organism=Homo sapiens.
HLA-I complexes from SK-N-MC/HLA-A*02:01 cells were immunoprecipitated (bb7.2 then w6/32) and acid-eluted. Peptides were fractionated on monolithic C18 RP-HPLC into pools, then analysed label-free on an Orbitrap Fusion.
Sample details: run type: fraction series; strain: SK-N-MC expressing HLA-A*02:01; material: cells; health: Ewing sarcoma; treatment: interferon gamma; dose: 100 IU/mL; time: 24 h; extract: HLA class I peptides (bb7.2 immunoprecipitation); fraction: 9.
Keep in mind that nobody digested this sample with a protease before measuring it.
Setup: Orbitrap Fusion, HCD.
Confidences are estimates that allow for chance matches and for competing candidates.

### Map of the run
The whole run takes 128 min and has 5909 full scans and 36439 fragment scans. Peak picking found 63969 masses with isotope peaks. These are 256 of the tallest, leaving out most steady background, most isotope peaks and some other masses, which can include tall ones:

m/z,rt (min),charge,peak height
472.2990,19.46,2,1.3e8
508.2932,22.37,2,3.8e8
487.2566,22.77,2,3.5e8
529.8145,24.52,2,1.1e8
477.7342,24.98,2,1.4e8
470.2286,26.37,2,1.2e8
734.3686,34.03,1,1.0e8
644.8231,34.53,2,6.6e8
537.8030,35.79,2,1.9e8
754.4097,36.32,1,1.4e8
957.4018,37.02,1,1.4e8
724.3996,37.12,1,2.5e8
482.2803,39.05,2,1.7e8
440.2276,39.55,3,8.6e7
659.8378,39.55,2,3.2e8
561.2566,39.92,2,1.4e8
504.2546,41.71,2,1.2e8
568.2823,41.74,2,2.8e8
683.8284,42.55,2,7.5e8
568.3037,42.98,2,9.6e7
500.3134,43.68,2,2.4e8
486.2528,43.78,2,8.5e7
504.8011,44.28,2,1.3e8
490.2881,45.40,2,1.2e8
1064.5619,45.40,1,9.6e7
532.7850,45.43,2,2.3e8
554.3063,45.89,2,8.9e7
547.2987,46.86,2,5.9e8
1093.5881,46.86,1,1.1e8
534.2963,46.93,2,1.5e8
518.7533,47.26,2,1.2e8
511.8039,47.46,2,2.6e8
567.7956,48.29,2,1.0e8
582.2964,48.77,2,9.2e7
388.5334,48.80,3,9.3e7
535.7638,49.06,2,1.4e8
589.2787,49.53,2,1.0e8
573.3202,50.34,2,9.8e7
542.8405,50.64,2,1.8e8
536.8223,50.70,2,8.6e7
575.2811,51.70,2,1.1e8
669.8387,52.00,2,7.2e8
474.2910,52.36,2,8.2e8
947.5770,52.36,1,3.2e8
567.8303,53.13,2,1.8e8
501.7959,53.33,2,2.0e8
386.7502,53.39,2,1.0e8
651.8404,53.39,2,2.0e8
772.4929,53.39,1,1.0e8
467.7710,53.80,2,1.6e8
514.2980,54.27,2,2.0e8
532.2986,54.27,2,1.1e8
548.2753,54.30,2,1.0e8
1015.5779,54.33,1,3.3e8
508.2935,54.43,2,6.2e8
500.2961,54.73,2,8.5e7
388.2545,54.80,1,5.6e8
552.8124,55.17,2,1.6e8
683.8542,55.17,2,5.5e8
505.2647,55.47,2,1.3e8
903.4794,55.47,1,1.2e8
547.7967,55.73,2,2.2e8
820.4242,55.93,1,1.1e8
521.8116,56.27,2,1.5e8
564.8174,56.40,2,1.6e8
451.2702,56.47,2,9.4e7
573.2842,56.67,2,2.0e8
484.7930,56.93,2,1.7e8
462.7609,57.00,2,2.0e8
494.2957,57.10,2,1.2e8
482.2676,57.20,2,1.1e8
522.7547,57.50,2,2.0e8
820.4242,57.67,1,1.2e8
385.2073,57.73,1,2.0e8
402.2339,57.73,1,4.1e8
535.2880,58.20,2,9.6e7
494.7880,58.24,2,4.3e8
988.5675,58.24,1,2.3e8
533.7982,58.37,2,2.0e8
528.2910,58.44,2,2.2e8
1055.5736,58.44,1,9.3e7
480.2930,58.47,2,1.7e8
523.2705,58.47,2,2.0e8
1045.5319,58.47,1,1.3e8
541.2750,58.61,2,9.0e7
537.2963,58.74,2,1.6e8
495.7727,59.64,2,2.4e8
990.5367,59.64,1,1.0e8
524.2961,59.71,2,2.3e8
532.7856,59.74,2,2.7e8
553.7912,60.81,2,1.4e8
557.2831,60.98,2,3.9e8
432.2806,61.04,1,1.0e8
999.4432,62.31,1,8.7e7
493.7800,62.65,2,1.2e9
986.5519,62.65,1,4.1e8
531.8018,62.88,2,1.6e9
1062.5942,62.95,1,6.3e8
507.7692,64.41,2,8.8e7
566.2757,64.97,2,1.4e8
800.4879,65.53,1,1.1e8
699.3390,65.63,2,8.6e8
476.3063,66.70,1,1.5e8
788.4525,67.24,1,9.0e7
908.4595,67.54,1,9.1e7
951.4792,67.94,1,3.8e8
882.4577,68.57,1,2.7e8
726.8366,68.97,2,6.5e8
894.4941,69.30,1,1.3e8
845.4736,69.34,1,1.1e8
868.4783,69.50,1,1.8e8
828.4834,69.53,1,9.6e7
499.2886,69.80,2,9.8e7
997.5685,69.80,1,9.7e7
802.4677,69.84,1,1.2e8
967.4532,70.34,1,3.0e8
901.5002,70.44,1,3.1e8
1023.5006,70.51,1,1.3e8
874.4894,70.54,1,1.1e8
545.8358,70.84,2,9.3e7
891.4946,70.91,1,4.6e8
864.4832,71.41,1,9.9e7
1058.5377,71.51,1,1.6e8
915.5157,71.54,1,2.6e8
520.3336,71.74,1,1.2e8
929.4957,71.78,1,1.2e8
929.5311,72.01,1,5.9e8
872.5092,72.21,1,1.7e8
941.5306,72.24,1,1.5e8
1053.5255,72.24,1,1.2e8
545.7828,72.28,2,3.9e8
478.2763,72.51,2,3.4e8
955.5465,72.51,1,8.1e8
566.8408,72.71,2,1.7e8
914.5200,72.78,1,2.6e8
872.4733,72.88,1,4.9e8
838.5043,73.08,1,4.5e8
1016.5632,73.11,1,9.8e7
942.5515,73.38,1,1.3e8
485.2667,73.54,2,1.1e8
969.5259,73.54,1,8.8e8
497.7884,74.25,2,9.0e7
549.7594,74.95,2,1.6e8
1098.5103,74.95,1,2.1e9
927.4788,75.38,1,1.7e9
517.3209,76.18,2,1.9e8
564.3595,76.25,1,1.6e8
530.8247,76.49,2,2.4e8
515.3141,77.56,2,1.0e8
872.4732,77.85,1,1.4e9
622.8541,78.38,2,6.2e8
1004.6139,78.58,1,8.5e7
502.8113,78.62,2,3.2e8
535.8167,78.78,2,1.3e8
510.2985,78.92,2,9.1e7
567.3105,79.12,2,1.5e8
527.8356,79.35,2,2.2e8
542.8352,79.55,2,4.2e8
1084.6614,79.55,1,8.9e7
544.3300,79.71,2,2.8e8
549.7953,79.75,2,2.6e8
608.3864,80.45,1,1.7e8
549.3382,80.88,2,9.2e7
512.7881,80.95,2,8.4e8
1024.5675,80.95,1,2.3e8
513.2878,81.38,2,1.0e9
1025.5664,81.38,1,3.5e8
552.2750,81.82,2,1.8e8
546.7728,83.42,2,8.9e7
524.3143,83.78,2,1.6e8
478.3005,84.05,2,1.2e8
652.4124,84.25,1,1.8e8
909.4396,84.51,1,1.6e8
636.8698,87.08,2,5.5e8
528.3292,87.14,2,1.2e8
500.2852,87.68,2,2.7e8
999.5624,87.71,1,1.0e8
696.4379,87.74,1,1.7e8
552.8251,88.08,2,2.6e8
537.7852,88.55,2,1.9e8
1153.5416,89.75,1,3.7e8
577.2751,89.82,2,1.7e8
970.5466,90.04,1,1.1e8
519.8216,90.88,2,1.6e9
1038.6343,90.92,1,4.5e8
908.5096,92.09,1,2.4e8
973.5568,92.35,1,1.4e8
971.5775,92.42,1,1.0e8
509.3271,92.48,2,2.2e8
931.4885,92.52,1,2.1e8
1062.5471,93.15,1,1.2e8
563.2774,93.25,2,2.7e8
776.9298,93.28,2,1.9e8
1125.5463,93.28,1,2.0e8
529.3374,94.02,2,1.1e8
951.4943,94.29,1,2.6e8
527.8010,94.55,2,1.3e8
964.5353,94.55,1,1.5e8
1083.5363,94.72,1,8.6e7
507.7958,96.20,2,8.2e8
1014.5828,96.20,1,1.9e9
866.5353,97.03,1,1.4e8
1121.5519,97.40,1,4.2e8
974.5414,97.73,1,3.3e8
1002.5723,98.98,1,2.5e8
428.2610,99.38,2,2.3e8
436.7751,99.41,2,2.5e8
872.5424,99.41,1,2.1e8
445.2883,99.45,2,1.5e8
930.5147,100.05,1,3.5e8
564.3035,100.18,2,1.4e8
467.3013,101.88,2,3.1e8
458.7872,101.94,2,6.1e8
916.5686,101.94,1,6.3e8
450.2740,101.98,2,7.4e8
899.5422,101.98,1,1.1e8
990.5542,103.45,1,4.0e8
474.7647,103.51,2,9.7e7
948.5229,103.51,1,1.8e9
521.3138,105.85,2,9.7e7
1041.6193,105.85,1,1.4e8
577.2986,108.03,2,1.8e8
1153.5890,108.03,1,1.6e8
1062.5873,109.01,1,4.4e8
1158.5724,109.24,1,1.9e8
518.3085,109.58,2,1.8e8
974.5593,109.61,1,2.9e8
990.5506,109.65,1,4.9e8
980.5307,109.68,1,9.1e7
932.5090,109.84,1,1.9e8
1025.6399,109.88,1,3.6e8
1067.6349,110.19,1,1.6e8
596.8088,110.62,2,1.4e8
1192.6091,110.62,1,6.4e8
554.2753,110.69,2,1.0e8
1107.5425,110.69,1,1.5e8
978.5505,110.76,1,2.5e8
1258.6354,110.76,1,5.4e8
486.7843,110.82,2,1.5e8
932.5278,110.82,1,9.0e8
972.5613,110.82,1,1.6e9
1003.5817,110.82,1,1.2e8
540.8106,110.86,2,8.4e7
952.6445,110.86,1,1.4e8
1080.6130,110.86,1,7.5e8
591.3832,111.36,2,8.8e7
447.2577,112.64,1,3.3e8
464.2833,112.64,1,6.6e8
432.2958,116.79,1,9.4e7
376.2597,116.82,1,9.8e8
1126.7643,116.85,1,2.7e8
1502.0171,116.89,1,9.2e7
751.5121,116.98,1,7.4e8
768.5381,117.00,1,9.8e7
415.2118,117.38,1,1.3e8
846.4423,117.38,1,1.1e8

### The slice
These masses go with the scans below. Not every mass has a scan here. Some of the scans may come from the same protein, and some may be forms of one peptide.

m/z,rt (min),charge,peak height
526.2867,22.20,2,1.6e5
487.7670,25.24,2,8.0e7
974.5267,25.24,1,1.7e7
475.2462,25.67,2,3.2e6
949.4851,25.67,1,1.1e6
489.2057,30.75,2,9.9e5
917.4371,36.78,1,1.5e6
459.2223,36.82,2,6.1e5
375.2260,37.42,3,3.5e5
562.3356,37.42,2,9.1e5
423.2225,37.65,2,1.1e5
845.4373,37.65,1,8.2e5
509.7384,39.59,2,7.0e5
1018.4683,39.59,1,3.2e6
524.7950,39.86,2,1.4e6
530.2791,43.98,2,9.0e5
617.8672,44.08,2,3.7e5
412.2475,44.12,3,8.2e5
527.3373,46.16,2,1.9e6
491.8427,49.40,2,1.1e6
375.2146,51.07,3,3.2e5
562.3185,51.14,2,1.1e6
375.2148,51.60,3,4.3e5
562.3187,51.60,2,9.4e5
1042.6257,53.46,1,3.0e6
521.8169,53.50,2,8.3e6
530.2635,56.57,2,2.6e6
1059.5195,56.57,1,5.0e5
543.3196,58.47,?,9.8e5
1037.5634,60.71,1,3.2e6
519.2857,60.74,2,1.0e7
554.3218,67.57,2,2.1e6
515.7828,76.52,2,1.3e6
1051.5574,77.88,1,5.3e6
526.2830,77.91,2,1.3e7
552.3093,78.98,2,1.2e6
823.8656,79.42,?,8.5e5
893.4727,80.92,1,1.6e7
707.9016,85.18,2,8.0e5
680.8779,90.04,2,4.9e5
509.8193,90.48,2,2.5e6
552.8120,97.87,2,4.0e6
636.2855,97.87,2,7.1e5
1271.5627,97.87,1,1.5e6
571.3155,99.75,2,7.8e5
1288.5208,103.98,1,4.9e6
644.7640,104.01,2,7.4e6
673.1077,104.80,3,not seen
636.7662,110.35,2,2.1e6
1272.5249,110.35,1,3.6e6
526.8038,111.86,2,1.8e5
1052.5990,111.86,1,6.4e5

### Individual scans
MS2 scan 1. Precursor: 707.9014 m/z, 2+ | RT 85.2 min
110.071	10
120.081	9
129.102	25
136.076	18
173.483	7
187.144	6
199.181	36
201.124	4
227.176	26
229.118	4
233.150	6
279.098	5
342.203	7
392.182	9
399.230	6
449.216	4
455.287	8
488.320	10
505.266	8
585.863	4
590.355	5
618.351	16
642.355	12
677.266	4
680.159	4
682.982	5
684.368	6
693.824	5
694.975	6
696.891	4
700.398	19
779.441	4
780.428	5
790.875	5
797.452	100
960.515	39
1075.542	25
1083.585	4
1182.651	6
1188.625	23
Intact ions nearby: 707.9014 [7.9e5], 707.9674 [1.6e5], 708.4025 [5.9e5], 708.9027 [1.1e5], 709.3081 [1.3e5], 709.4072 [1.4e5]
Assigned peaks:
y2 +TL: 233.150
y4 +RV: 488.320
y6 +PD: 700.398
y7 +P: 797.452
y7^2+: 399.230
y8 +Y: 960.515
y9 +D: 1075.542
y10 +L: 1188.625
b2 +LL: 227.176
b4 +LD: 455.287
b5 +Y: 618.351
b9: 1083.585
b10 +V: 1182.651
b11^2+ +T: 642.355
y7-H2O: 779.441
y7-NH3: 780.428
a2: 199.181
a5: 590.355
internal-VT: 201.124
internal-LD: 229.118
internal-DY: 279.098
internal-LLD: 342.203
internal-LDY: 392.182
internal-LLDY: 505.266
immonium Y: 136.076
Proposed peptide: LLLDYPPDRVTL (almost certain)
From: Multifunctional procollagen lysine hydroxylase and glycosyltransferase LH3 (PLOD3, O60568)

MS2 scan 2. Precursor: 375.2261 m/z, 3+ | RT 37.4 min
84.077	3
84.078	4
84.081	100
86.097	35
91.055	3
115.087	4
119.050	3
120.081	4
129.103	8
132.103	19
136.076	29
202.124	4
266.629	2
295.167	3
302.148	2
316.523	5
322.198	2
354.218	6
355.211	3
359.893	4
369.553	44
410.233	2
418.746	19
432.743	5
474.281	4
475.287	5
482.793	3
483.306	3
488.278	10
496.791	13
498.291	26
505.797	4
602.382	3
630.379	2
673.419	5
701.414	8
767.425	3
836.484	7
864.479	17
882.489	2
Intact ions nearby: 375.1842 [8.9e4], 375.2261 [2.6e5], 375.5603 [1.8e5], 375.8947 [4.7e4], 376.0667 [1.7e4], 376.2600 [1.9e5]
Assigned peaks:
y1 +L: 132.103
y2 +Y: 295.167
y8^2+: 498.291
b4: 483.306
b8^2+: 496.791
b8-NH3^2+: 488.278
precursor-NH3^3+: 369.553
internal-PTR: 355.211
internal-PTRKF: 630.379
internal-PTRKFA: 701.414
immonium K-NH3: 84.081
immonium L/I: 86.097
immonium F: 120.081
immonium Y: 136.076
Proposed peptide: KPTRKFAYL (almost certain)
From: Large ribosomal subunit protein uL13 (RPL13A, P40429)

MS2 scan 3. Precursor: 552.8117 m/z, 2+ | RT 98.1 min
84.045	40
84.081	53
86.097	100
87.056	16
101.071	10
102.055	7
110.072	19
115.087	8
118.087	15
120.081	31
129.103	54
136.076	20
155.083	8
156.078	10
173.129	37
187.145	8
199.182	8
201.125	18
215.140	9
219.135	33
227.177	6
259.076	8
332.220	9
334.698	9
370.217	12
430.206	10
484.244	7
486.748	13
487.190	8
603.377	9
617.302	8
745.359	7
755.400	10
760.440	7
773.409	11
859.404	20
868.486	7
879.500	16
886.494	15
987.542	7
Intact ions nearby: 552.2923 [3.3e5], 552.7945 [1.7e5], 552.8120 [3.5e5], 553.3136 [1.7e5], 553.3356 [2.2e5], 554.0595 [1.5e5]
Assigned peaks:
y1 +V: 118.087
y2 +T: 219.135
y3 +L: 332.220
y6 +TGI: 603.377
b2 +SL: 201.125
b8: 773.409
b9 +L: 886.494
b10 +T: 987.542
b5-H2O: 484.244
b8-H2O: 755.400
b9-H2O: 868.486
a2: 173.129
immonium L/I: 86.097
Proposed peptide: SLDSVTGILTV (almost certain)
From: Protocadherin-20 (PCDH20, Q8N6Y1)

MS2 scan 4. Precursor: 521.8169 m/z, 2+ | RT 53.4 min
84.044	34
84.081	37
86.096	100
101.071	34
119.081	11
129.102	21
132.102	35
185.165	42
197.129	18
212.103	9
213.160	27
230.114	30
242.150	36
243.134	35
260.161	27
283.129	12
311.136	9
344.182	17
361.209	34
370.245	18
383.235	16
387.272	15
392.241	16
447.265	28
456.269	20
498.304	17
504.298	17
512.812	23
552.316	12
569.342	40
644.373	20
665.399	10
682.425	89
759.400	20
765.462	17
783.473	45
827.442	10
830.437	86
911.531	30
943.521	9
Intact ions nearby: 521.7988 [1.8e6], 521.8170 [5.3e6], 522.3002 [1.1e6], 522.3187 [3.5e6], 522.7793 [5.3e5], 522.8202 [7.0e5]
Assigned peaks:
y1 +L: 132.102
y2 +Q: 260.161
y3 +T: 361.209
b3 +KLQ: 370.245
b4 +Q: 498.304
b5 +A: 569.342
b6 +L: 682.425
b7 +T: 783.473
b7^2+: 392.241
b8 +Q: 911.531
b8^2+: 456.269
y2-H2O: 242.150
y2-NH3: 243.134
y3-NH3: 344.182
b5-NH3: 552.316
b6-NH3: 665.399
b7-H2O: 765.462
b7-H2O^2+: 383.235
b8-H2O^2+: 447.265
precursor-H2O^2+: 512.812
internal-TQ-H2O: 212.103
internal-TQ: 230.114
immonium Q-NH3: 84.044
immonium K-NH3: 84.081
immonium L/I: 86.096
immonium Q: 101.071
Proposed peptide: KLQQALTQL (almost certain)
From: Angiomotin-like protein 1 (AMOTL1, Q8IY63)

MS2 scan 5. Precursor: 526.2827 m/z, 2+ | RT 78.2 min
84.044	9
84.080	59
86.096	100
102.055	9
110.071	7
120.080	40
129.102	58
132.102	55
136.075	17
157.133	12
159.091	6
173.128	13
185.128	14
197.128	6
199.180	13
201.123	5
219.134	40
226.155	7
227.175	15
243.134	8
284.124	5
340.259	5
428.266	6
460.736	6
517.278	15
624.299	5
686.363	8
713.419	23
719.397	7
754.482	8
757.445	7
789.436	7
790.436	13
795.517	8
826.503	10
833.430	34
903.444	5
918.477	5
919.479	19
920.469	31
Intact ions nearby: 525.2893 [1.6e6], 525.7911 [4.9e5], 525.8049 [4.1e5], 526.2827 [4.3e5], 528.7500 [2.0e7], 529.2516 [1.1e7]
Assigned peaks:
y1 +L: 132.102
y2 +S: 219.134
y6: 624.299
b3 +KLW: 428.266
b6 +SNG: 686.363
b7 +F: 833.430
b8 +S: 920.469
b8^2+: 460.736
y2-H2O: 201.123
b8-NH3: 903.444
precursor-H2O^2+: 517.278
immonium K-NH3: 84.080
immonium L/I: 86.096
immonium F: 120.080
immonium W: 159.091
Proposed peptide: KLWSNGFSL (almost certain)
From: UBX domain-containing protein 2B (UBXN2B, Q14CS0)

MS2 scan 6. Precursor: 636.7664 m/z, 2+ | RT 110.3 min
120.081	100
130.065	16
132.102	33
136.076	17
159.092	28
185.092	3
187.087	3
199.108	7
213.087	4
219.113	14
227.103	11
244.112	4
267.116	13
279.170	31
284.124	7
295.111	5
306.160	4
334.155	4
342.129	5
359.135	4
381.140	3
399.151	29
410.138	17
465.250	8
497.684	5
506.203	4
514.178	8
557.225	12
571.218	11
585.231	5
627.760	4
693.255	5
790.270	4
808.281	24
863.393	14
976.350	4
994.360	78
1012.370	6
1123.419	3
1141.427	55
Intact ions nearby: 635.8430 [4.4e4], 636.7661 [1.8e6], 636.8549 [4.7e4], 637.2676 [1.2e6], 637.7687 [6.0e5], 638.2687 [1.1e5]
Assigned peaks:
y1 +L: 132.102
y2 +F: 279.170
y3 +W: 465.250
y7: 863.393
b2 +YM: 295.111
b3 +D: 410.138
b6 +PEG: 693.255
b7 +D: 808.281
b8 +W: 994.360
b9 +F: 1141.427
b7-H2O: 790.270
b8-H2O: 976.350
b9-H2O: 1123.419
a2: 267.116
precursor-H2O^2+: 627.760
internal-DP-CO: 185.092
internal-PE-CO: 199.108
internal-DP: 213.087
internal-PE: 227.103
internal-PEG: 284.124
internal-WF-CO: 306.160
internal-WF: 334.155
internal-DPE: 342.129
internal-GDW: 359.135
internal-DPEG: 399.151
internal-GDWF: 506.203
internal-PEGDW: 585.231
immonium F: 120.081
immonium Y: 136.076
immonium W: 159.092
Proposed peptide: YMDPEGDWFL (almost certain)
From: Sodium-coupled neutral amino acid transporter 5 (SLC38A5, Q8WUX1)

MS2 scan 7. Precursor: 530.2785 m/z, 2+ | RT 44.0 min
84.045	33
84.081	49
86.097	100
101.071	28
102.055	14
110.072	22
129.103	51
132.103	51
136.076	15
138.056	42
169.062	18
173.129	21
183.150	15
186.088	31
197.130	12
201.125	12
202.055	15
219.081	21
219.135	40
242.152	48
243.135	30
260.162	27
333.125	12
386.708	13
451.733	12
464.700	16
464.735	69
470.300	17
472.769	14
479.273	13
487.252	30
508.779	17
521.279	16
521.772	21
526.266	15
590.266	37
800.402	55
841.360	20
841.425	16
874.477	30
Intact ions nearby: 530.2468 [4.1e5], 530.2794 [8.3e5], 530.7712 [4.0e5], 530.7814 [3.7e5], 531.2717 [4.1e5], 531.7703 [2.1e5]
Assigned peaks:
y1 +L: 132.103
y2 +Q: 260.162
y4 +PI: 470.300
y7 +M[Oxidation]KE: 874.477
b2 +GQ: 186.088
b3 +M[Oxidation]: 333.125
b5 +KE: 590.266
b7 +PI: 800.402
b8^2+ +Q: 464.735
y2-H2O: 242.152
y2-NH3: 243.135
b2-NH3: 169.062
b5-CH4SO: 526.266
precursor-H2O^2+: 521.279
precursor-NH3^2+: 521.772
immonium E-H2O: 84.045
immonium K-NH3: 84.081
immonium L/I: 86.097
immonium Q: 101.071
immonium E: 102.055
Proposed peptide: GQM[Oxidation]KEPIQL (almost certain)
From: Caspase recruitment domain-containing protein 8 (CARD8, Q9Y2G2)

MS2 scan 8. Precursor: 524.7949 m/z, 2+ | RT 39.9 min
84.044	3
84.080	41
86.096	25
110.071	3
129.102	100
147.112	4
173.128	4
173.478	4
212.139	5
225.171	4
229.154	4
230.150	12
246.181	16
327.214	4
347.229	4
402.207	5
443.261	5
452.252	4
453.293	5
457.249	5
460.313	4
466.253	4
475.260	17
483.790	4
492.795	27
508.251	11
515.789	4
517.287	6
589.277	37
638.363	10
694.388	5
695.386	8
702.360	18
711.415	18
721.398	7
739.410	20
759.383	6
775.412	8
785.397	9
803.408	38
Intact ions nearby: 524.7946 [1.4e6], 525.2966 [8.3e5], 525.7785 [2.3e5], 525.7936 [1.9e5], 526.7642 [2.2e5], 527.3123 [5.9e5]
Assigned peaks:
y2 +KV: 246.181
y3 +T: 347.229
y4 +L: 460.313
b3 +RLG: 327.214
b5 +M[Oxidation]D: 589.277
b6 +L: 702.360
b7 +T: 803.408
b7^2+: 402.207
b8^2+ +K: 466.253
y2-NH3: 229.154
b6-CH4SO: 638.363
b7-CH4SO: 739.410
b7-H2O: 785.397
b8-H2O^2+: 457.249
a7: 775.412
precursor-CH4SO^2+: 492.795
precursor-H2O^2+: 515.789
immonium K-NH3: 84.080
immonium L/I: 86.096
Proposed peptide: RLGM[Oxidation]DLTKV (almost certain)
From: Oxysterol-binding protein-related protein 9 (OSBPL9, Q96SU4)

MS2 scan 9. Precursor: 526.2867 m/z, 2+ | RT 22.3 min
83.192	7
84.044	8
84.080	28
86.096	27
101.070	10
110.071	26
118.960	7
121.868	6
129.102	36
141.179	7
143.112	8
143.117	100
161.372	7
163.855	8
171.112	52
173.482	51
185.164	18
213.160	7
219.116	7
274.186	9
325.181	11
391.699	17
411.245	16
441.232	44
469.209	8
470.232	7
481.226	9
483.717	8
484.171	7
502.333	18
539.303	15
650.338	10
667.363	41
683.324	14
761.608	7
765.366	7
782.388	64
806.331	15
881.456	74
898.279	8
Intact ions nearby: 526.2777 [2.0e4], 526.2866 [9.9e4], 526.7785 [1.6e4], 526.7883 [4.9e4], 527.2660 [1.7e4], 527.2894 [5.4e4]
Assigned peaks:
y2 +RV: 274.186
y3 +H: 411.245
y4 +Q: 539.303
y5 +Q: 667.363
y6 +D: 782.388
y6^2+: 391.699
y7 +V: 881.456
y7^2+: 441.232
b2 +AV: 171.112
y5-NH3: 650.338
y6-NH3: 765.366
a2: 143.117
immonium Q-NH3: 84.044
immonium Q: 101.070
immonium H: 110.071
Proposed peptide: AVVDQQHRV (almost certain)
From: Immunoglobulin superfamily member 10 (IGSF10, Q6WRI0)

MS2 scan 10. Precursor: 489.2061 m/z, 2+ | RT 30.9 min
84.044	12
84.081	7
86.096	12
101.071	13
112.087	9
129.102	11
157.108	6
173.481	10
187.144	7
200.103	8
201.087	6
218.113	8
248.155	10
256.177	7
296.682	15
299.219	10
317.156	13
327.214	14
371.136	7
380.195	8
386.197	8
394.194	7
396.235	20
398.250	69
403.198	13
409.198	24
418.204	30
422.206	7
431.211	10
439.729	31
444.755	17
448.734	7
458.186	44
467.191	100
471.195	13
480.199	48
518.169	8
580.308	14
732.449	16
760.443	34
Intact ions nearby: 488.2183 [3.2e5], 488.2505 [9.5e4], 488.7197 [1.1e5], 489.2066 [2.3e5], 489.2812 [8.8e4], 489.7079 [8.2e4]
Assigned peaks: nothing assigned
Proposed peptide: unidentified

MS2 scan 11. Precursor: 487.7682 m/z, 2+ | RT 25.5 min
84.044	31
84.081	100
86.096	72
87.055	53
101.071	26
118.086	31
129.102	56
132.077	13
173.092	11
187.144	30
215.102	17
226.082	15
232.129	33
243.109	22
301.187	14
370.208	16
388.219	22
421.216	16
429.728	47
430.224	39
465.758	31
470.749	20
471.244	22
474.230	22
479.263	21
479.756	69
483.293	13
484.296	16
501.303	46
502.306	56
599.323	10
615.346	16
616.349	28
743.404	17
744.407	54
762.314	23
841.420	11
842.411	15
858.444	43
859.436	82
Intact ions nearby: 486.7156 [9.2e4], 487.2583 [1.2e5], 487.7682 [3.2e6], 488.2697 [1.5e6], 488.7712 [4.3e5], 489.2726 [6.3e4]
Assigned peaks:
y1 +V: 118.086
y2 +N: 232.129
y4 +NQ: 474.230
b3 +KTA: 301.187
b4 +S: 388.219
b5 +I: 501.303
b6 +N: 615.346
b7 +Q: 743.404
y2-NH3: 215.102
b4-H2O: 370.208
b5-H2O: 483.293
immonium Q-NH3: 84.044
immonium K-NH3: 84.081
immonium L/I: 86.096
immonium N: 87.055
immonium Q: 101.071
Proposed peptide: KTASINQNV (almost certain)
From: Kinesin-like protein KIF18A (KIF18A, Q8NI77)

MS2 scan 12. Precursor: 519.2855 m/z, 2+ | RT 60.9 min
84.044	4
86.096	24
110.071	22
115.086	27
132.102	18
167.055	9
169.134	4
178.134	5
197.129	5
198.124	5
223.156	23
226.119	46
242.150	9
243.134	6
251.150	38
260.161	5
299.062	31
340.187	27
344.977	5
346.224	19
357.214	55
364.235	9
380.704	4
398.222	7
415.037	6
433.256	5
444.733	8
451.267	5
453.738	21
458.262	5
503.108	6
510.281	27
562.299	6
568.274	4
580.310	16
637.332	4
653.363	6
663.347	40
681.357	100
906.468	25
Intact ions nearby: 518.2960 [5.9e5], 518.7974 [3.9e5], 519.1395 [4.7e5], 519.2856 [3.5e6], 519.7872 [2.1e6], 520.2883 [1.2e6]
Assigned peaks:
y1 +L: 132.102
y2 +Q: 260.161
y3 +P: 357.214
y4 +T: 458.262
b2 +HL: 251.150
b3 +L: 364.235
b4 +S: 451.267
b5 +E: 580.310
b6 +T: 681.357
b8 +PQ: 906.468
b8^2+: 453.738
y2-H2O: 242.150
y2-NH3: 243.134
y3-NH3: 340.187
b3-H2O: 346.224
b4-H2O: 433.256
b5-H2O: 562.299
b6-H2O: 663.347
b7-H2O^2+: 380.704
b8-H2O^2+: 444.733
a2: 223.156
a6: 653.363
precursor-H2O^2+: 510.281
internal-PQ-CO: 198.124
internal-PQ: 226.119
immonium E-H2O: 84.044
immonium L/I: 86.096
immonium H: 110.071
Proposed peptide: HLLSETPQL (almost certain)
From: Immunoglobulin superfamily member 10 (IGSF10, Q6WRI0)

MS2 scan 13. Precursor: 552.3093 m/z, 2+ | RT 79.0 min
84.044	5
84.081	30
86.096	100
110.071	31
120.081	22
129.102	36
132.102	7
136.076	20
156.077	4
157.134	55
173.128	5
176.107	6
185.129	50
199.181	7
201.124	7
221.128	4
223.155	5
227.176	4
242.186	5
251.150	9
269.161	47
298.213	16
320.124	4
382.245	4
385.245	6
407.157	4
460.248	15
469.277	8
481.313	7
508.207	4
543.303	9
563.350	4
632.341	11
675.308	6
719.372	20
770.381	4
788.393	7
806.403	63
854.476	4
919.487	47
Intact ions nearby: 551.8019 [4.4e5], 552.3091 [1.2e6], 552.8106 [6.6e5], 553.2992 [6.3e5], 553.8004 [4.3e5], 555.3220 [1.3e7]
Assigned peaks:
y1 +L: 132.102
y2 +H: 269.161
y3 +I: 382.245
y4 +S: 469.277
y5 +Y: 632.341
y6 +S: 719.372
y7 +S: 806.403
y8 +L: 919.487
y8^2+: 460.248
b2 +AL: 185.129
b3 +L: 298.213
b4 +S: 385.245
y2-H2O: 251.150
y7-H2O: 788.393
a2: 157.134
precursor-H2O^2+: 543.303
internal-LS-CO: 173.128
internal-LL-CO: 199.181
internal-LS: 201.124
internal-LL: 227.176
immonium L/I: 86.096
immonium H: 110.071
immonium Y: 136.076
Proposed peptide: ALLSSYSIHL (almost certain)
From: Sodium-coupled neutral amino acid transporter 5 (SLC38A5, Q8WUX1) (or a close relative)

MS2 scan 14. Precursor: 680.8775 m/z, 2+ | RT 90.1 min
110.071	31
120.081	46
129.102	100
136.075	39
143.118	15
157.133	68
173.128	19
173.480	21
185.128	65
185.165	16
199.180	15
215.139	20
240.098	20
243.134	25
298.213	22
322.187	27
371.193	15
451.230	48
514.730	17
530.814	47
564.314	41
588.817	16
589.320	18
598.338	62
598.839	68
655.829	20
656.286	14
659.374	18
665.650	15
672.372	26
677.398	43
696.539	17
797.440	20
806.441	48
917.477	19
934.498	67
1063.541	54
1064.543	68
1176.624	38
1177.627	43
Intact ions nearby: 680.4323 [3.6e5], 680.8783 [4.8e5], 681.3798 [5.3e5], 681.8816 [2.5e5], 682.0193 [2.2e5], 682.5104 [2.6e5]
Assigned peaks:
y2 +RF: 322.187
y3 +E: 451.230
y4 +I: 564.314
y5 +L: 677.398
y6 +E: 806.441
y7 +Q: 934.498
y8 +E: 1063.541
y9 +L: 1176.624
y9^2+: 588.817
b2 +AL: 185.128
b3 +L: 298.213
b7: 797.440
b10^2+ +IER: 598.338
y7-NH3: 917.477
a2: 157.133
internal-LE-CO: 215.139
internal-LE: 243.134
internal-LEQ: 371.193
immonium F: 120.081
y9^2+ isotope: 589.320
b10^2+ isotope: 598.839
y8 isotope: 1064.543
y9 isotope: 1177.627
Proposed peptide: ALLEQELIERF (almost certain)
From: Serine/threonine-protein phosphatase 4 regulatory subunit 1 (PPP4R1, Q8TF05)

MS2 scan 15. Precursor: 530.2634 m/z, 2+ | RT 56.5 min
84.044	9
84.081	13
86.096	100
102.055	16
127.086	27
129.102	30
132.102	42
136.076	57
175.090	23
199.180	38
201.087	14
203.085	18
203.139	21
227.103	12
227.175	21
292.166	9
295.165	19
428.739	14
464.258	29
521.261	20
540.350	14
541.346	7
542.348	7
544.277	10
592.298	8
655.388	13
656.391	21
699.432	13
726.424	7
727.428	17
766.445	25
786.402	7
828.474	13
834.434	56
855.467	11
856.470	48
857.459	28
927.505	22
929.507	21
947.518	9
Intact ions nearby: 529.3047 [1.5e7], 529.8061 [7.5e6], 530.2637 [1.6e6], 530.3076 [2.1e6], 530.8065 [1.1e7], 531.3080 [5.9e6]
Assigned peaks:
y4: 544.277
y6 +EI: 786.402
b2 +AM: 203.085
a2: 175.090
precursor-H2O^2+: 521.261
immonium E-H2O: 84.044
immonium K-NH3: 84.081
immonium L/I: 86.096
immonium E: 102.055
immonium Y: 136.076
Proposed peptide: AMAEIYKYA (highly likely)
From: Plexin-D1 (PLXND1, Q9Y4D7)
Likely co-fragmented peptide: LLNKAPEYL, charge 2, m/z 530.81; its peaks: y1 132.102, b2 227.175, y2 295.165, b5 540.350, y5 592.298, b7 766.445, y7 834.434, b8 929.507, y8 947.518

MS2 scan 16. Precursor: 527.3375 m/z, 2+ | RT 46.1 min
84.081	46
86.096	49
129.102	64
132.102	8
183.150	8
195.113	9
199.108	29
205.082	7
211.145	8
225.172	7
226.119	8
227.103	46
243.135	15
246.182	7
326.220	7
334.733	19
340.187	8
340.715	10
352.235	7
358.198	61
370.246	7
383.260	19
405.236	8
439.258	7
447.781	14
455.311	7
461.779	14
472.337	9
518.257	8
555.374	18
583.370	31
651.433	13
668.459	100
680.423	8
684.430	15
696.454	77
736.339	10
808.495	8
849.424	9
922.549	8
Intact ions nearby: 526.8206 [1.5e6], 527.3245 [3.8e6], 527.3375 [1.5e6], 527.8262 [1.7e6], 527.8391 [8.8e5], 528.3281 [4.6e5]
Assigned peaks:
y2 +KV: 246.182
y6: 684.430
b3 +KIQ: 370.246
b7: 808.495
b3-H2O: 352.235
immonium K-NH3: 84.081
immonium L/I: 86.096
Proposed peptide: KIQPILDKV (highly likely)
From: RAD50-interacting protein 1 (RINT1, Q6NUQ1)
Likely co-fragmented peptide: RLKGQIPEI, charge 2, m/z 527.32; its peaks: y1 132.102, y3 358.198, b4 455.311, b5 583.370, b6 696.454, b8 922.549

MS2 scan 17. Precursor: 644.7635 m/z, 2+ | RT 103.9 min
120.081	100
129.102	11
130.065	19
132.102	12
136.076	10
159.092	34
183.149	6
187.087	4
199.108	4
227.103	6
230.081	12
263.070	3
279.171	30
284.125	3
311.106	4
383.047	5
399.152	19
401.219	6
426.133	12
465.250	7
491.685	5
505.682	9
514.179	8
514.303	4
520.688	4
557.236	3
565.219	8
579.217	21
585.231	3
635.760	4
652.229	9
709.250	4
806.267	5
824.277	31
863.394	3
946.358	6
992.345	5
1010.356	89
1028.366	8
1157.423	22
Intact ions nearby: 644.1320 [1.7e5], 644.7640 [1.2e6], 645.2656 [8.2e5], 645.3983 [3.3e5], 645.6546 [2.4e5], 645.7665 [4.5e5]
Compared with scan 6, this peptide measures about 15.99 Da heavier. The peaks in common include that scan's y1, y2, y3 and y7. Moved by the same mass: scan 6's b2 to 311.106, b3 to 426.133, b6 to 709.250, b7 to 824.277, b8 to 1010.356.
Assigned peaks:
y1 +L: 132.102
y2 +F: 279.171
y3 +W: 465.250
y7: 863.394
b2 +YM[Oxidation]: 311.106
b3 +D: 426.133
b5 +PE: 652.229
b6 +G: 709.250
b7 +D: 824.277
b8 +W: 1010.356
b9 +F: 1157.423
b7-H2O: 806.267
b8-CH4SO: 946.358
b8-H2O: 992.345
precursor-H2O^2+: 635.760
internal-PE-CO: 199.108
internal-PE: 227.103
internal-M[Oxidation]D: 263.070
internal-PEG: 284.125
internal-DPEG: 399.152
internal-PEGDW: 585.231
immonium F: 120.081
immonium Y: 136.076
immonium W: 159.092
Proposed peptide: YM[Oxidation]DPEGDWFL (almost certain)
From: Sodium-coupled neutral amino acid transporter 5 (SLC38A5, Q8WUX1)

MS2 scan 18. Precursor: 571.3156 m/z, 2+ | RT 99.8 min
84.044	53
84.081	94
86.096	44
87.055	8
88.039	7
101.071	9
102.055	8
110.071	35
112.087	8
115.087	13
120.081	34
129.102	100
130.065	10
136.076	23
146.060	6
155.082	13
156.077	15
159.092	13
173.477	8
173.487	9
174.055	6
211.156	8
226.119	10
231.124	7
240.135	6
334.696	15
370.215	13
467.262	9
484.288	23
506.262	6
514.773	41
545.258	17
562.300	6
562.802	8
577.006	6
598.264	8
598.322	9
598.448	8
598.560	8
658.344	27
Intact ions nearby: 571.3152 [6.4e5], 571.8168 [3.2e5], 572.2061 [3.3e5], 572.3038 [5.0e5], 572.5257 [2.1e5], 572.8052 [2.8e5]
Assigned peaks: nothing assigned
Proposed peptide: no peptide assigned

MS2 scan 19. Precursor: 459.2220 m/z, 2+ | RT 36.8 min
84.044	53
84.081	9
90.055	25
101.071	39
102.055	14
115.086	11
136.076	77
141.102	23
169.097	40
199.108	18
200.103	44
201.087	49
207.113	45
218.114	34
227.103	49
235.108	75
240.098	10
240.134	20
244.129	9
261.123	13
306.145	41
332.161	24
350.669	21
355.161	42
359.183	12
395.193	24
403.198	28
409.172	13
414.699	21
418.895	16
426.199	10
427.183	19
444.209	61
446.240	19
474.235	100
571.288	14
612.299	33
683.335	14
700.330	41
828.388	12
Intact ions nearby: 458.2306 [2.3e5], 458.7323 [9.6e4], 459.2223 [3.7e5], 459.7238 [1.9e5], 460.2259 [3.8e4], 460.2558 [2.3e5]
Assigned peaks:
y1 +A: 90.055
y2 +Q: 218.114
y4 +PE: 444.209
y6 +PA: 612.299
y7 +A: 683.335
b2 +YA: 235.108
b3 +A: 306.145
b4 +P: 403.198
b5 +A: 474.235
b6 +P: 571.288
b7 +E: 700.330
b8 +Q: 828.388
y2-H2O: 200.103
y2-NH3: 201.087
y4-H2O: 426.199
y4-NH3: 427.183
a2: 207.113
a5: 446.240
internal-AP-CO: 141.102
internal-AP: 169.097
internal-PE-CO: 199.108
internal-PE: 227.103
internal-AAP: 240.134
internal-PEQ: 355.161
internal-PAPE: 395.193
immonium E-H2O: 84.044
immonium Q: 101.071
immonium E: 102.055
immonium Y: 136.076
Proposed peptide: YAAPAPEQA (almost certain)
From: Pleckstrin homology domain-containing family B member 2 (PLEKHB2, Q96CS7)

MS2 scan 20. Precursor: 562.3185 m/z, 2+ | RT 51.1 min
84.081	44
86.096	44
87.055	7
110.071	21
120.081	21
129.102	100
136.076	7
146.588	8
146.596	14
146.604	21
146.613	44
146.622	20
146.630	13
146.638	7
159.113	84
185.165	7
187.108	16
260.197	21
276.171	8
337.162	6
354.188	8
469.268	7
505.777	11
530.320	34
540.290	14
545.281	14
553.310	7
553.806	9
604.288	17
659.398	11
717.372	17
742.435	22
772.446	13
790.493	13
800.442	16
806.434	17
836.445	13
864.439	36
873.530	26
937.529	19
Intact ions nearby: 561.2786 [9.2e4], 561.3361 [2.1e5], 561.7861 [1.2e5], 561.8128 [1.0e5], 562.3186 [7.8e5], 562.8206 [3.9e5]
Assigned peaks:
y2 +KL: 260.197
y6: 790.493
y7 +M[Oxidation]: 937.529
y7^2+: 469.268
b2 +SV: 187.108
b5 +M[Oxidation]NR: 604.288
b6 +I: 717.372
b7 +F: 864.439
y7-CH4SO: 873.530
b5-CH4SO: 540.290
b7-CH4SO: 800.442
a2: 159.113
a7: 836.445
precursor-CH4SO^2+: 530.320
precursor-H2O^2+: 553.310
precursor-NH3^2+: 553.806
immonium K-NH3: 84.081
immonium L/I: 86.096
immonium N: 87.055
immonium F: 120.081
Proposed peptide: SVM[Oxidation]NRIFKL (almost certain)
From: GTPase-activating protein and VPS9 domain-containing protein 1 (GAPVD1, Q14C86)

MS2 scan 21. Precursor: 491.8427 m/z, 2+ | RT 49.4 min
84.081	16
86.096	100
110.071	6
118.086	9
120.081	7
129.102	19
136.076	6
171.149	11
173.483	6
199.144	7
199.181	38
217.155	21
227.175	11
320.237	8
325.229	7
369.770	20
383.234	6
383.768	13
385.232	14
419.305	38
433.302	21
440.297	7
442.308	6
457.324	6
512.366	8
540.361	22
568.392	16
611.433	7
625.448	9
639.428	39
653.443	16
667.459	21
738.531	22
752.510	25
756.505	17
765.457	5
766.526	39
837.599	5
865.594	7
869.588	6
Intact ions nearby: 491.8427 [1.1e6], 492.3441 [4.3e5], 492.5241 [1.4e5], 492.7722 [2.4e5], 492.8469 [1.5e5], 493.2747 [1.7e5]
Assigned peaks:
y1 +V: 118.086
y2 +V: 217.155
y7: 756.505
y8 +L: 869.588
b2 +LL: 227.175
b4 +GR: 440.297
b5 +K: 568.392
b6 +V: 667.459
b7 +V: 766.526
b7^2+: 383.768
b8 +V: 865.594
b8^2+: 433.302
y2-H2O: 199.144
b6-H2O^2+: 325.229
a2: 199.181
a7: 738.531
a8: 837.599
immonium K-NH3: 84.081
immonium L/I: 86.096
Proposed peptide: LLGRKVVVV (almost certain)
From: Large ribosomal subunit protein uL13 (RPL13A, P40429)

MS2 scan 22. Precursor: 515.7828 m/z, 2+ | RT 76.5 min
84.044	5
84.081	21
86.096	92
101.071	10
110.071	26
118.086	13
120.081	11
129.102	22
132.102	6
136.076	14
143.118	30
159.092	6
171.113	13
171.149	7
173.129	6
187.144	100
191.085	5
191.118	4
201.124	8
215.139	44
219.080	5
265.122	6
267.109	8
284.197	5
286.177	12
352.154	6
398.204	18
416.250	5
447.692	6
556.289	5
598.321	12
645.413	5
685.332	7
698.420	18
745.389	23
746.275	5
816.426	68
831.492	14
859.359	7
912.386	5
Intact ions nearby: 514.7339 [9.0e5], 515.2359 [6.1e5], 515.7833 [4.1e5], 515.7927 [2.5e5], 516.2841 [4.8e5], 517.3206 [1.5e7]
Assigned peaks:
y1 +L: 132.102
y3 +HE: 398.204
y5 +SI: 598.321
y6 +F: 745.389
y7 +A: 816.426
b2 +TL: 215.139
b3 +A: 286.177
a2: 187.144
internal-SI-CO: 173.129
internal-SI: 201.124
internal-HE: 267.109
immonium E-H2O: 84.044
immonium L/I: 86.096
immonium H: 110.071
immonium F: 120.081
Proposed peptide: TLAFSIHEL (almost certain)
From: Serine/threonine-protein phosphatase 4 regulatory subunit 1 (PPP4R1, Q8TF05)

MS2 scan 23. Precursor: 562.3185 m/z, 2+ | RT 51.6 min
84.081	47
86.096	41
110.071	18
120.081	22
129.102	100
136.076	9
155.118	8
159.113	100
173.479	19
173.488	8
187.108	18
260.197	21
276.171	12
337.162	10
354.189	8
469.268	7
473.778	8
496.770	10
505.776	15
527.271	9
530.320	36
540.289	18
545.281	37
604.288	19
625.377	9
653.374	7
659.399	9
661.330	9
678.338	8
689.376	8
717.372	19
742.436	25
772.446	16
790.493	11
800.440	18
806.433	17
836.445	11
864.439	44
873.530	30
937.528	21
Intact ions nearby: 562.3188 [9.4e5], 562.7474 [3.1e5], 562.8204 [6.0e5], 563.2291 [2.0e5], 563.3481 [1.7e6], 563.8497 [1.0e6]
The same precursor as scan 20. Shared peaks include that scan's b2, b5, b6, b7, y2, y6, y7 and y7^2+.
Assigned peaks:
y2 +KL: 260.197
y6: 790.493
y7 +M[Oxidation]: 937.528
y7^2+: 469.268
b2 +SV: 187.108
b5 +M[Oxidation]NR: 604.288
b6 +I: 717.372
b7 +F: 864.439
b8^2+ +K: 496.770
y7-CH4SO: 873.530
b5-CH4SO: 540.289
b6-CH4SO: 653.374
b7-CH4SO: 800.440
a2: 159.113
a6: 689.376
a7: 836.445
precursor-CH4SO^2+: 530.320
immonium K-NH3: 84.081
immonium L/I: 86.096
immonium F: 120.081
Proposed peptide: SVM[Oxidation]NRIFKL (almost certain)
From: GTPase-activating protein and VPS9 domain-containing protein 1 (GAPVD1, Q14C86)

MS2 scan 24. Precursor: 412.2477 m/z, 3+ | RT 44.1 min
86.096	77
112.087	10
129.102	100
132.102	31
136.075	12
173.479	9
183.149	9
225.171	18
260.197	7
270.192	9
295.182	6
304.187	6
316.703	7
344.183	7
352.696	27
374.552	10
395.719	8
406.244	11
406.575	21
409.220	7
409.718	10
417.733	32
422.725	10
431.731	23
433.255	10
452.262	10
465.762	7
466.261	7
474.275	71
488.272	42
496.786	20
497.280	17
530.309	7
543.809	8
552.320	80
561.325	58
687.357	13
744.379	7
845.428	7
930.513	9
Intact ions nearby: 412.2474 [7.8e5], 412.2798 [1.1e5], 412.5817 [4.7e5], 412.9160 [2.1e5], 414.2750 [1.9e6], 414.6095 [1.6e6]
Assigned peaks:
y1 +L: 132.102
y2 +K: 260.197
b2 +RL: 270.192
b3 +Y: 433.255
b4^2+ +R: 295.182
b5^2+ +D: 352.696
b7^2+ +GT: 431.731
b8^2+ +L: 488.272
b9^2+ +K: 552.320
b5-NH3: 687.357
b5-NH3^2+: 344.183
b6-NH3: 744.379
b7-NH3: 845.428
b7-H2O^2+: 422.725
b9-NH3^2+: 543.809
precursor-H2O^3+: 406.244
precursor-NH3^3+: 406.575
immonium L/I: 86.096
immonium R-NH3: 112.087
immonium Y: 136.075
Proposed peptide: RLYRDGTLKL (almost certain)
From: Protein angel homolog 1 (ANGEL1, Q9UNK9)

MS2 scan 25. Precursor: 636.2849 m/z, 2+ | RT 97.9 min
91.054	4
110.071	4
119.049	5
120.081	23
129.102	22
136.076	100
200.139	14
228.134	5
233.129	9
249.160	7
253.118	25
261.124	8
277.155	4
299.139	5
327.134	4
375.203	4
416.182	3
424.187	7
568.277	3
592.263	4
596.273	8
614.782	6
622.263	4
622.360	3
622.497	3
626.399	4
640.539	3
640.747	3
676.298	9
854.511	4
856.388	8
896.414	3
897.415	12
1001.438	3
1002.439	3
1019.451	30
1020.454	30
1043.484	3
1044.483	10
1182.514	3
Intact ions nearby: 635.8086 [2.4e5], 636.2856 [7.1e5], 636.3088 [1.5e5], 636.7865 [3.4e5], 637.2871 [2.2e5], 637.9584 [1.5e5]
Assigned peaks:
y2 +YA: 253.118
y3 +Y: 416.182
y5 +PY: 676.298
b2 +YL: 277.155
b5 +GDF: 596.273
b7 +PY: 856.388
b8 +Y: 1019.451
b9 +Y: 1182.514
b8-H2O: 1001.438
a2: 249.160
a5: 568.277
internal-PY-CO: 233.129
internal-PY: 261.124
internal-YY-CO: 299.139
internal-YY: 327.134
internal-PYY: 424.187
immonium F: 120.081
immonium Y: 136.076
b8-H2O isotope: 1002.439
b8 isotope: 1020.454
Proposed peptide: YLGDFPYYYA (almost certain)
From: Exostosin-1 (EXT1, Q16394)

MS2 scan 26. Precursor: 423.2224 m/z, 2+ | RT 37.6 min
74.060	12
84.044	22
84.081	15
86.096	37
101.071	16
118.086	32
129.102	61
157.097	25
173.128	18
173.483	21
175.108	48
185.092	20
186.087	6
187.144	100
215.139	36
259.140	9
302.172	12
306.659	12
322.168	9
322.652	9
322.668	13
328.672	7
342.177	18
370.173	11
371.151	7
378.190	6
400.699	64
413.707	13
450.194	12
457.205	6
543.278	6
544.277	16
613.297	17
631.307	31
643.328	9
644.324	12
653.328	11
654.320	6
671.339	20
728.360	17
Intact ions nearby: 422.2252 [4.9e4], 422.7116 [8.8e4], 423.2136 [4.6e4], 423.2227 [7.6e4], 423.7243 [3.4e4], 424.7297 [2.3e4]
Assigned peaks:
y1 +V: 118.086
y2 +G: 175.108
y6: 544.277
y7 +S: 631.307
b2 +TI: 215.139
b3 +S: 302.172
b6 +PSG: 543.278
b7 +Q: 671.339
b8 +G: 728.360
y2-H2O: 157.097
y4-H2O: 342.177
y7-H2O: 613.297
b7-H2O: 653.328
b7-NH3: 654.320
a1: 74.060
a2: 187.144
internal-SP: 185.092
internal-GQ: 186.087
internal-PSGQ: 370.173
immonium Q-NH3: 84.044
immonium L/I: 86.096
immonium Q: 101.071
Proposed peptide: TISPSGQGV (almost certain)
From: 40-kDa huntingtin-associated protein (F8A1, P23610)

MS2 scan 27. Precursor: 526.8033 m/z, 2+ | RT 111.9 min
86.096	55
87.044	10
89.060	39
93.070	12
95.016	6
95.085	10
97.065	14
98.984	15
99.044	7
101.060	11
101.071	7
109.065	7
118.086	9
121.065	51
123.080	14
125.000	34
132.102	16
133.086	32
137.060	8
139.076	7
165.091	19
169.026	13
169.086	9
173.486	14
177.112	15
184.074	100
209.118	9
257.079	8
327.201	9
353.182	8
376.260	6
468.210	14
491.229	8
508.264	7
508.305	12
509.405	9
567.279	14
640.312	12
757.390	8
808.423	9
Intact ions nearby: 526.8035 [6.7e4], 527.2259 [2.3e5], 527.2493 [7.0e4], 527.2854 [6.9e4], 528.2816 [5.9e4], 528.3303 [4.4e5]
Assigned peaks:
y1 +L: 132.102
b3 +[Gln->pyro-Glu]-QLQ: 353.182
b4 +D: 468.210
b5 +V: 567.279
b7 +QI: 808.423
immonium L/I: 86.096
immonium Q: 101.071
Proposed peptide: [Gln->pyro-Glu]-QLQDVQILL (almost certain)
From: UBX domain-containing protein 2B (UBXN2B, Q14CS0)

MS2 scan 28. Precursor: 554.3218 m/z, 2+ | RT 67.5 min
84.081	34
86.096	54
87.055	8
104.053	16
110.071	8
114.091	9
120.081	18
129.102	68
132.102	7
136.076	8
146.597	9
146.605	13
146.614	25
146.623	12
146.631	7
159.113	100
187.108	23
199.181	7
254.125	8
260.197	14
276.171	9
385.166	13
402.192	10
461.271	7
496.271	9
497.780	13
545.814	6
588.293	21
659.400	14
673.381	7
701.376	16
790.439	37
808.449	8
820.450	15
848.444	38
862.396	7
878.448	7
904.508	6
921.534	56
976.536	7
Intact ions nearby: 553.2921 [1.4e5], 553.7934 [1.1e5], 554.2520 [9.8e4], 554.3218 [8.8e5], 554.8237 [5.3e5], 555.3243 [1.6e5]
Relative to scan 20, this peptide measures about 15.99 Da lighter. Shared peaks include that scan's b2 and y2. Shifted by that mass, divided by the ion's charge: that scan's b5 to 588.293, b6 to 701.376, b7 to 848.444, y7 to 921.534, y7^2+ to 461.271.
Assigned peaks:
y1 +L: 132.102
y2 +K: 260.197
y7: 921.534
y7^2+: 461.271
b2 +SV: 187.108
b5 +MNR: 588.293
b6 +I: 701.376
b7 +F: 848.444
b8 +K: 976.536
y1-H2O: 114.091
y7-NH3: 904.508
a2: 159.113
a6: 673.381
a7: 820.450
internal-FK: 276.171
internal-MNR: 402.192
immonium K-NH3: 84.081
immonium L/I: 86.096
immonium N: 87.055
immonium M: 104.053
immonium F: 120.081
Proposed peptide: SVMNRIFKL (almost certain)
From: GTPase-activating protein and VPS9 domain-containing protein 1 (GAPVD1, Q14C86)

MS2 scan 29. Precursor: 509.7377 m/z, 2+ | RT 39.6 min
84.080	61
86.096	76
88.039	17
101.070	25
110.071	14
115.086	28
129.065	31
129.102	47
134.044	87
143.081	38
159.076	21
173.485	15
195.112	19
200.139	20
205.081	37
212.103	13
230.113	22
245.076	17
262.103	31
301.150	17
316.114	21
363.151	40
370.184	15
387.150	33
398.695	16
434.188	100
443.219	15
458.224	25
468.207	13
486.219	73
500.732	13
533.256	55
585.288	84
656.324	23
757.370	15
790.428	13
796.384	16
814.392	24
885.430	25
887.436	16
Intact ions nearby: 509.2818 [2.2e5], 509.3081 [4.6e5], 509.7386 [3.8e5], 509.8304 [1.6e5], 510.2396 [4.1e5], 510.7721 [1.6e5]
Assigned peaks:
y1 +D: 134.044
y2 +A: 205.081
y3 +G: 262.103
y4 +T: 363.151
y5 +A: 434.188
y6 +V: 533.256
b2 +AA: 143.081
b4 +ED: 387.150
b5 +V: 486.219
b6 +V: 585.288
b7 +A: 656.324
b8 +T: 757.370
b9 +G: 814.392
b10 +A: 885.430
b5-H2O: 468.207
b9-H2O: 796.384
a2: 115.086
a5: 458.224
precursor-H2O^2+: 500.732
internal-GA-CO: 101.070
internal-GA: 129.065
internal-TG: 159.076
internal-ATG-H2O: 212.103
internal-ATG: 230.113
internal-ED: 245.076
internal-ATGA: 301.150
internal-AED: 316.114
immonium D: 88.039
Proposed peptide: AAEDVVATGAD (almost certain)
From: Membrane-associated progesterone receptor component 1 (PGRMC1, O00264)

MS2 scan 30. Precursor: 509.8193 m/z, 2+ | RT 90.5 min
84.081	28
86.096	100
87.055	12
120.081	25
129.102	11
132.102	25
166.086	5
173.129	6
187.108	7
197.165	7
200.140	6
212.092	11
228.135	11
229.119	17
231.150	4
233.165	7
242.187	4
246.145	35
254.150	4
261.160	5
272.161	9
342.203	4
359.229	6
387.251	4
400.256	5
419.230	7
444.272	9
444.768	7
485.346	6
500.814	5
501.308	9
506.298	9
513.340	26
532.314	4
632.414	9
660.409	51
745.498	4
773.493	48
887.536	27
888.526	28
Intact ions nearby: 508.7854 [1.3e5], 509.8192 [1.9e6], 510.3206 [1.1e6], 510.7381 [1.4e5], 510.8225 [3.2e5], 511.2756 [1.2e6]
Assigned peaks:
y1 +L: 132.102
y2 +N: 246.145
y3 +I: 359.229
y4 +F: 506.298
b2 +KL: 242.187
b4 +SA: 400.256
b5 +L: 513.340
b6 +F: 660.409
b7 +I: 773.493
b7^2+: 387.251
b8 +N: 887.536
b8^2+: 444.272
y2-H2O: 228.135
y2-NH3: 229.119
y3-NH3: 342.203
a5: 485.346
a6: 632.414
a7: 745.498
precursor-H2O^2+: 500.814
precursor-NH3^2+: 501.308
internal-LF-CO: 233.165
internal-LSA-H2O: 254.150
internal-LF: 261.160
internal-LSA: 272.161
internal-SALF: 419.230
immonium K-NH3: 84.081
immonium L/I: 86.096
immonium N: 87.055
immonium F: 120.081
Proposed peptide: KLSALFINL (almost certain)
From: Serine/threonine-protein phosphatase 4 regulatory subunit 1 (PPP4R1, Q8TF05)

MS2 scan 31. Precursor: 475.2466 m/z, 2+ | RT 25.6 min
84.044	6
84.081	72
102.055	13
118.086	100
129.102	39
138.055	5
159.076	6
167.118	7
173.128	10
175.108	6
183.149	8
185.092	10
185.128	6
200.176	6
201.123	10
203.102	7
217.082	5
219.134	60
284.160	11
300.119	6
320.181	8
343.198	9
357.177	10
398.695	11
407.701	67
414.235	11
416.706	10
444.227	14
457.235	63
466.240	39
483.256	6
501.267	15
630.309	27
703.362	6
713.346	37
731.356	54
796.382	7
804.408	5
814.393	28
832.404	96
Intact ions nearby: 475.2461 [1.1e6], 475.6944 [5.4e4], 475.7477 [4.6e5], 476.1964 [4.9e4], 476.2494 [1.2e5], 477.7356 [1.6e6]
Assigned peaks:
y1 +V: 118.086
y2 +T: 219.134
y3 +T: 320.181
b3 +KVD: 343.198
b4 +A: 414.235
b5 +S: 501.267
b6 +E: 630.309
b7 +T: 731.356
b8 +T: 832.404
b8^2+: 416.706
y2-H2O: 201.123
b5-H2O: 483.256
b7-H2O: 713.346
b7-H2O^2+: 357.177
b8-H2O: 814.393
b8-H2O^2+: 407.701
a2: 200.176
a7: 703.362
a8: 804.408
precursor-H2O^2+: 466.240
internal-AS: 159.076
internal-TT-CO: 175.108
internal-TT-H2O: 185.092
internal-TT: 203.102
internal-SE: 217.082
immonium E-H2O: 84.044
immonium K-NH3: 84.081
immonium E: 102.055
Proposed peptide: KVDASETTV (almost certain)
From: Neurite extension and migration factor (NEXMIF, Q5QGS0)

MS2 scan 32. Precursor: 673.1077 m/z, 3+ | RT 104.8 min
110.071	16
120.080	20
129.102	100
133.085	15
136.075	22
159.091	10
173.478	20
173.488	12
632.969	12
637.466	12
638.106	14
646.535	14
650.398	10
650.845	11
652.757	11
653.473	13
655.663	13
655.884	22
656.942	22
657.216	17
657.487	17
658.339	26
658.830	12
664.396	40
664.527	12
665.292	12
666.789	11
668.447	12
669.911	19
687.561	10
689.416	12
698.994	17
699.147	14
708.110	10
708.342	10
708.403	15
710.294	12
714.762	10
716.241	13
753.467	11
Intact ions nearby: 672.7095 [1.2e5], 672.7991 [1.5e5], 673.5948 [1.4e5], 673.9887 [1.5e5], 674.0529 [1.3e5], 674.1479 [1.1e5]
Assigned peaks: nothing assigned
Proposed peptide: no confident match

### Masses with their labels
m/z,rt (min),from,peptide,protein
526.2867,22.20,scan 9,AVVDQQHRV,IGSF10
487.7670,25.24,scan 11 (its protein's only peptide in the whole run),KTASINQNV,KIF18A (rests on one peptide)
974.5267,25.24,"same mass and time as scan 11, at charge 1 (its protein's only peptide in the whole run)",KTASINQNV,KIF18A (rests on one peptide)
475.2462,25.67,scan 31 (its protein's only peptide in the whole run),KVDASETTV,NEXMIF (rests on one peptide)
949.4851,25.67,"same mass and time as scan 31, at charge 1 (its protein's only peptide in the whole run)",KVDASETTV,NEXMIF (rests on one peptide)
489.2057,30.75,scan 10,unknown,-
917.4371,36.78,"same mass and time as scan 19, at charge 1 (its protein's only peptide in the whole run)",YAAPAPEQA,PLEKHB2 (rests on one peptide)
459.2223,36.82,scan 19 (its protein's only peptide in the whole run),YAAPAPEQA,PLEKHB2 (rests on one peptide)
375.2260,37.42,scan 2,KPTRKFAYL,RPL13A
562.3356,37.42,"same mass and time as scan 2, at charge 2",KPTRKFAYL,RPL13A
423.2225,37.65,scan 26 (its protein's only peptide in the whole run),TISPSGQGV,F8A1 (rests on one peptide)
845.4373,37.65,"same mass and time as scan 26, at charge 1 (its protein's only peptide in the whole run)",TISPSGQGV,F8A1 (rests on one peptide)
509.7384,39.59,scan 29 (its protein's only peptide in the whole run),AAEDVVATGAD,PGRMC1 (rests on one peptide)
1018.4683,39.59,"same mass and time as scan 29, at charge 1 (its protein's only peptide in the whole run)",AAEDVVATGAD,PGRMC1 (rests on one peptide)
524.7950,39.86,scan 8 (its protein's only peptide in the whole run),RLGM[Oxidation]DLTKV,OSBPL9 (rests on one peptide)
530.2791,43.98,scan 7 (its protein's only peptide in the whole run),GQM[Oxidation]KEPIQL,CARD8 (rests on one peptide)
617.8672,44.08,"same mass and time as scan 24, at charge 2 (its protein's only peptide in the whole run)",RLYRDGTLKL,ANGEL1 (rests on one peptide)
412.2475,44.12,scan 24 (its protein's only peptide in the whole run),RLYRDGTLKL,ANGEL1 (rests on one peptide)
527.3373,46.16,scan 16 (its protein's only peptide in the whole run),KIQPILDKV,RINT1 (rests on one peptide)
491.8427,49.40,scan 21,LLGRKVVVV,RPL13A
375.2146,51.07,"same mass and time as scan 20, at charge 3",SVM[Oxidation]NRIFKL,GAPVD1
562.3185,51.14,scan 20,SVM[Oxidation]NRIFKL,GAPVD1
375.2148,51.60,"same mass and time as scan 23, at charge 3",SVM[Oxidation]NRIFKL,GAPVD1
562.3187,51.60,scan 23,SVM[Oxidation]NRIFKL,GAPVD1
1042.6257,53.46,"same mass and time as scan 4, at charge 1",KLQQALTQL,AMOTL1
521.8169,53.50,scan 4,KLQQALTQL,AMOTL1
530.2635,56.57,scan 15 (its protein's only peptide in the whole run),AMAEIYKYA,PLXND1 (rests on one peptide)
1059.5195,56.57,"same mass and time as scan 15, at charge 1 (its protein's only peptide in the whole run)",AMAEIYKYA,PLXND1 (rests on one peptide)
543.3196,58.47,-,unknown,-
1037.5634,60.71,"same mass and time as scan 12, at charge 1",HLLSETPQL,IGSF10
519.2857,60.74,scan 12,HLLSETPQL,IGSF10
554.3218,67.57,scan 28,SVMNRIFKL,GAPVD1
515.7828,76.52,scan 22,TLAFSIHEL,PPP4R1
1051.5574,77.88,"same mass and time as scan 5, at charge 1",KLWSNGFSL,UBXN2B
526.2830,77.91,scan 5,KLWSNGFSL,UBXN2B
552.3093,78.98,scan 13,ALLSSYSIHL,SLC38A5 (or a close relative)
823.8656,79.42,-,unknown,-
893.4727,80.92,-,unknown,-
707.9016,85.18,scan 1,LLLDYPPDRVTL,PLOD3
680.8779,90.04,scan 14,ALLEQELIERF,PPP4R1
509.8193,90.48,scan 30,KLSALFINL,PPP4R1
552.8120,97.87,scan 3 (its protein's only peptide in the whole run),SLDSVTGILTV,PCDH20 (rests on one peptide)
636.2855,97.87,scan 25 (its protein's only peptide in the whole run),YLGDFPYYYA,EXT1 (rests on one peptide)
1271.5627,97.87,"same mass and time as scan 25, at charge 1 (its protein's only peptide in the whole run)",YLGDFPYYYA,EXT1 (rests on one peptide)
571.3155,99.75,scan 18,unknown,-
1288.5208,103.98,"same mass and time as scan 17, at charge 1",YM[Oxidation]DPEGDWFL,SLC38A5
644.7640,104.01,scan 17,YM[Oxidation]DPEGDWFL,SLC38A5
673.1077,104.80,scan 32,unknown,-
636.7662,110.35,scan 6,YMDPEGDWFL,SLC38A5
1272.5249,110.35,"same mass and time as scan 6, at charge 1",YMDPEGDWFL,SLC38A5
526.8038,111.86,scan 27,[Gln->pyro-Glu]-QLQDVQILL,UBXN2B
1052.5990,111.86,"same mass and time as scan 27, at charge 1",[Gln->pyro-Glu]-QLQDVQILL,UBXN2B

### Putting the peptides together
- Scans 2 and 21: 2 peptides of Large ribosomal subunit protein uL13 (RPL13A, P40429). These scans cover residues 28-36 and 130-138 of its 203 residues.
- Scans 5 and 27: 2 peptides of UBX domain-containing protein 2B (UBXN2B, Q14CS0). These scans cover residues 138-155 of its 331 residues.
- Scans 6, 13 and 17: 2 peptides of Sodium-coupled neutral amino acid transporter 5 (SLC38A5, Q8WUX1). These scans cover residues 89-98 and 159-168 of its 472 residues. 1 of the peptides could also come from a close relative.
- Scans 9 and 12: 2 peptides of Immunoglobulin superfamily member 10 (IGSF10, Q6WRI0). These scans cover residues 392-400 and 1981-1989 of its 2623 residues.
- Scans 14, 22 and 30: 3 peptides of Serine/threonine-protein phosphatase 4 regulatory subunit 1 (PPP4R1, Q8TF05). These scans cover residues 157-167, 291-299 and 682-690 of its 950 residues.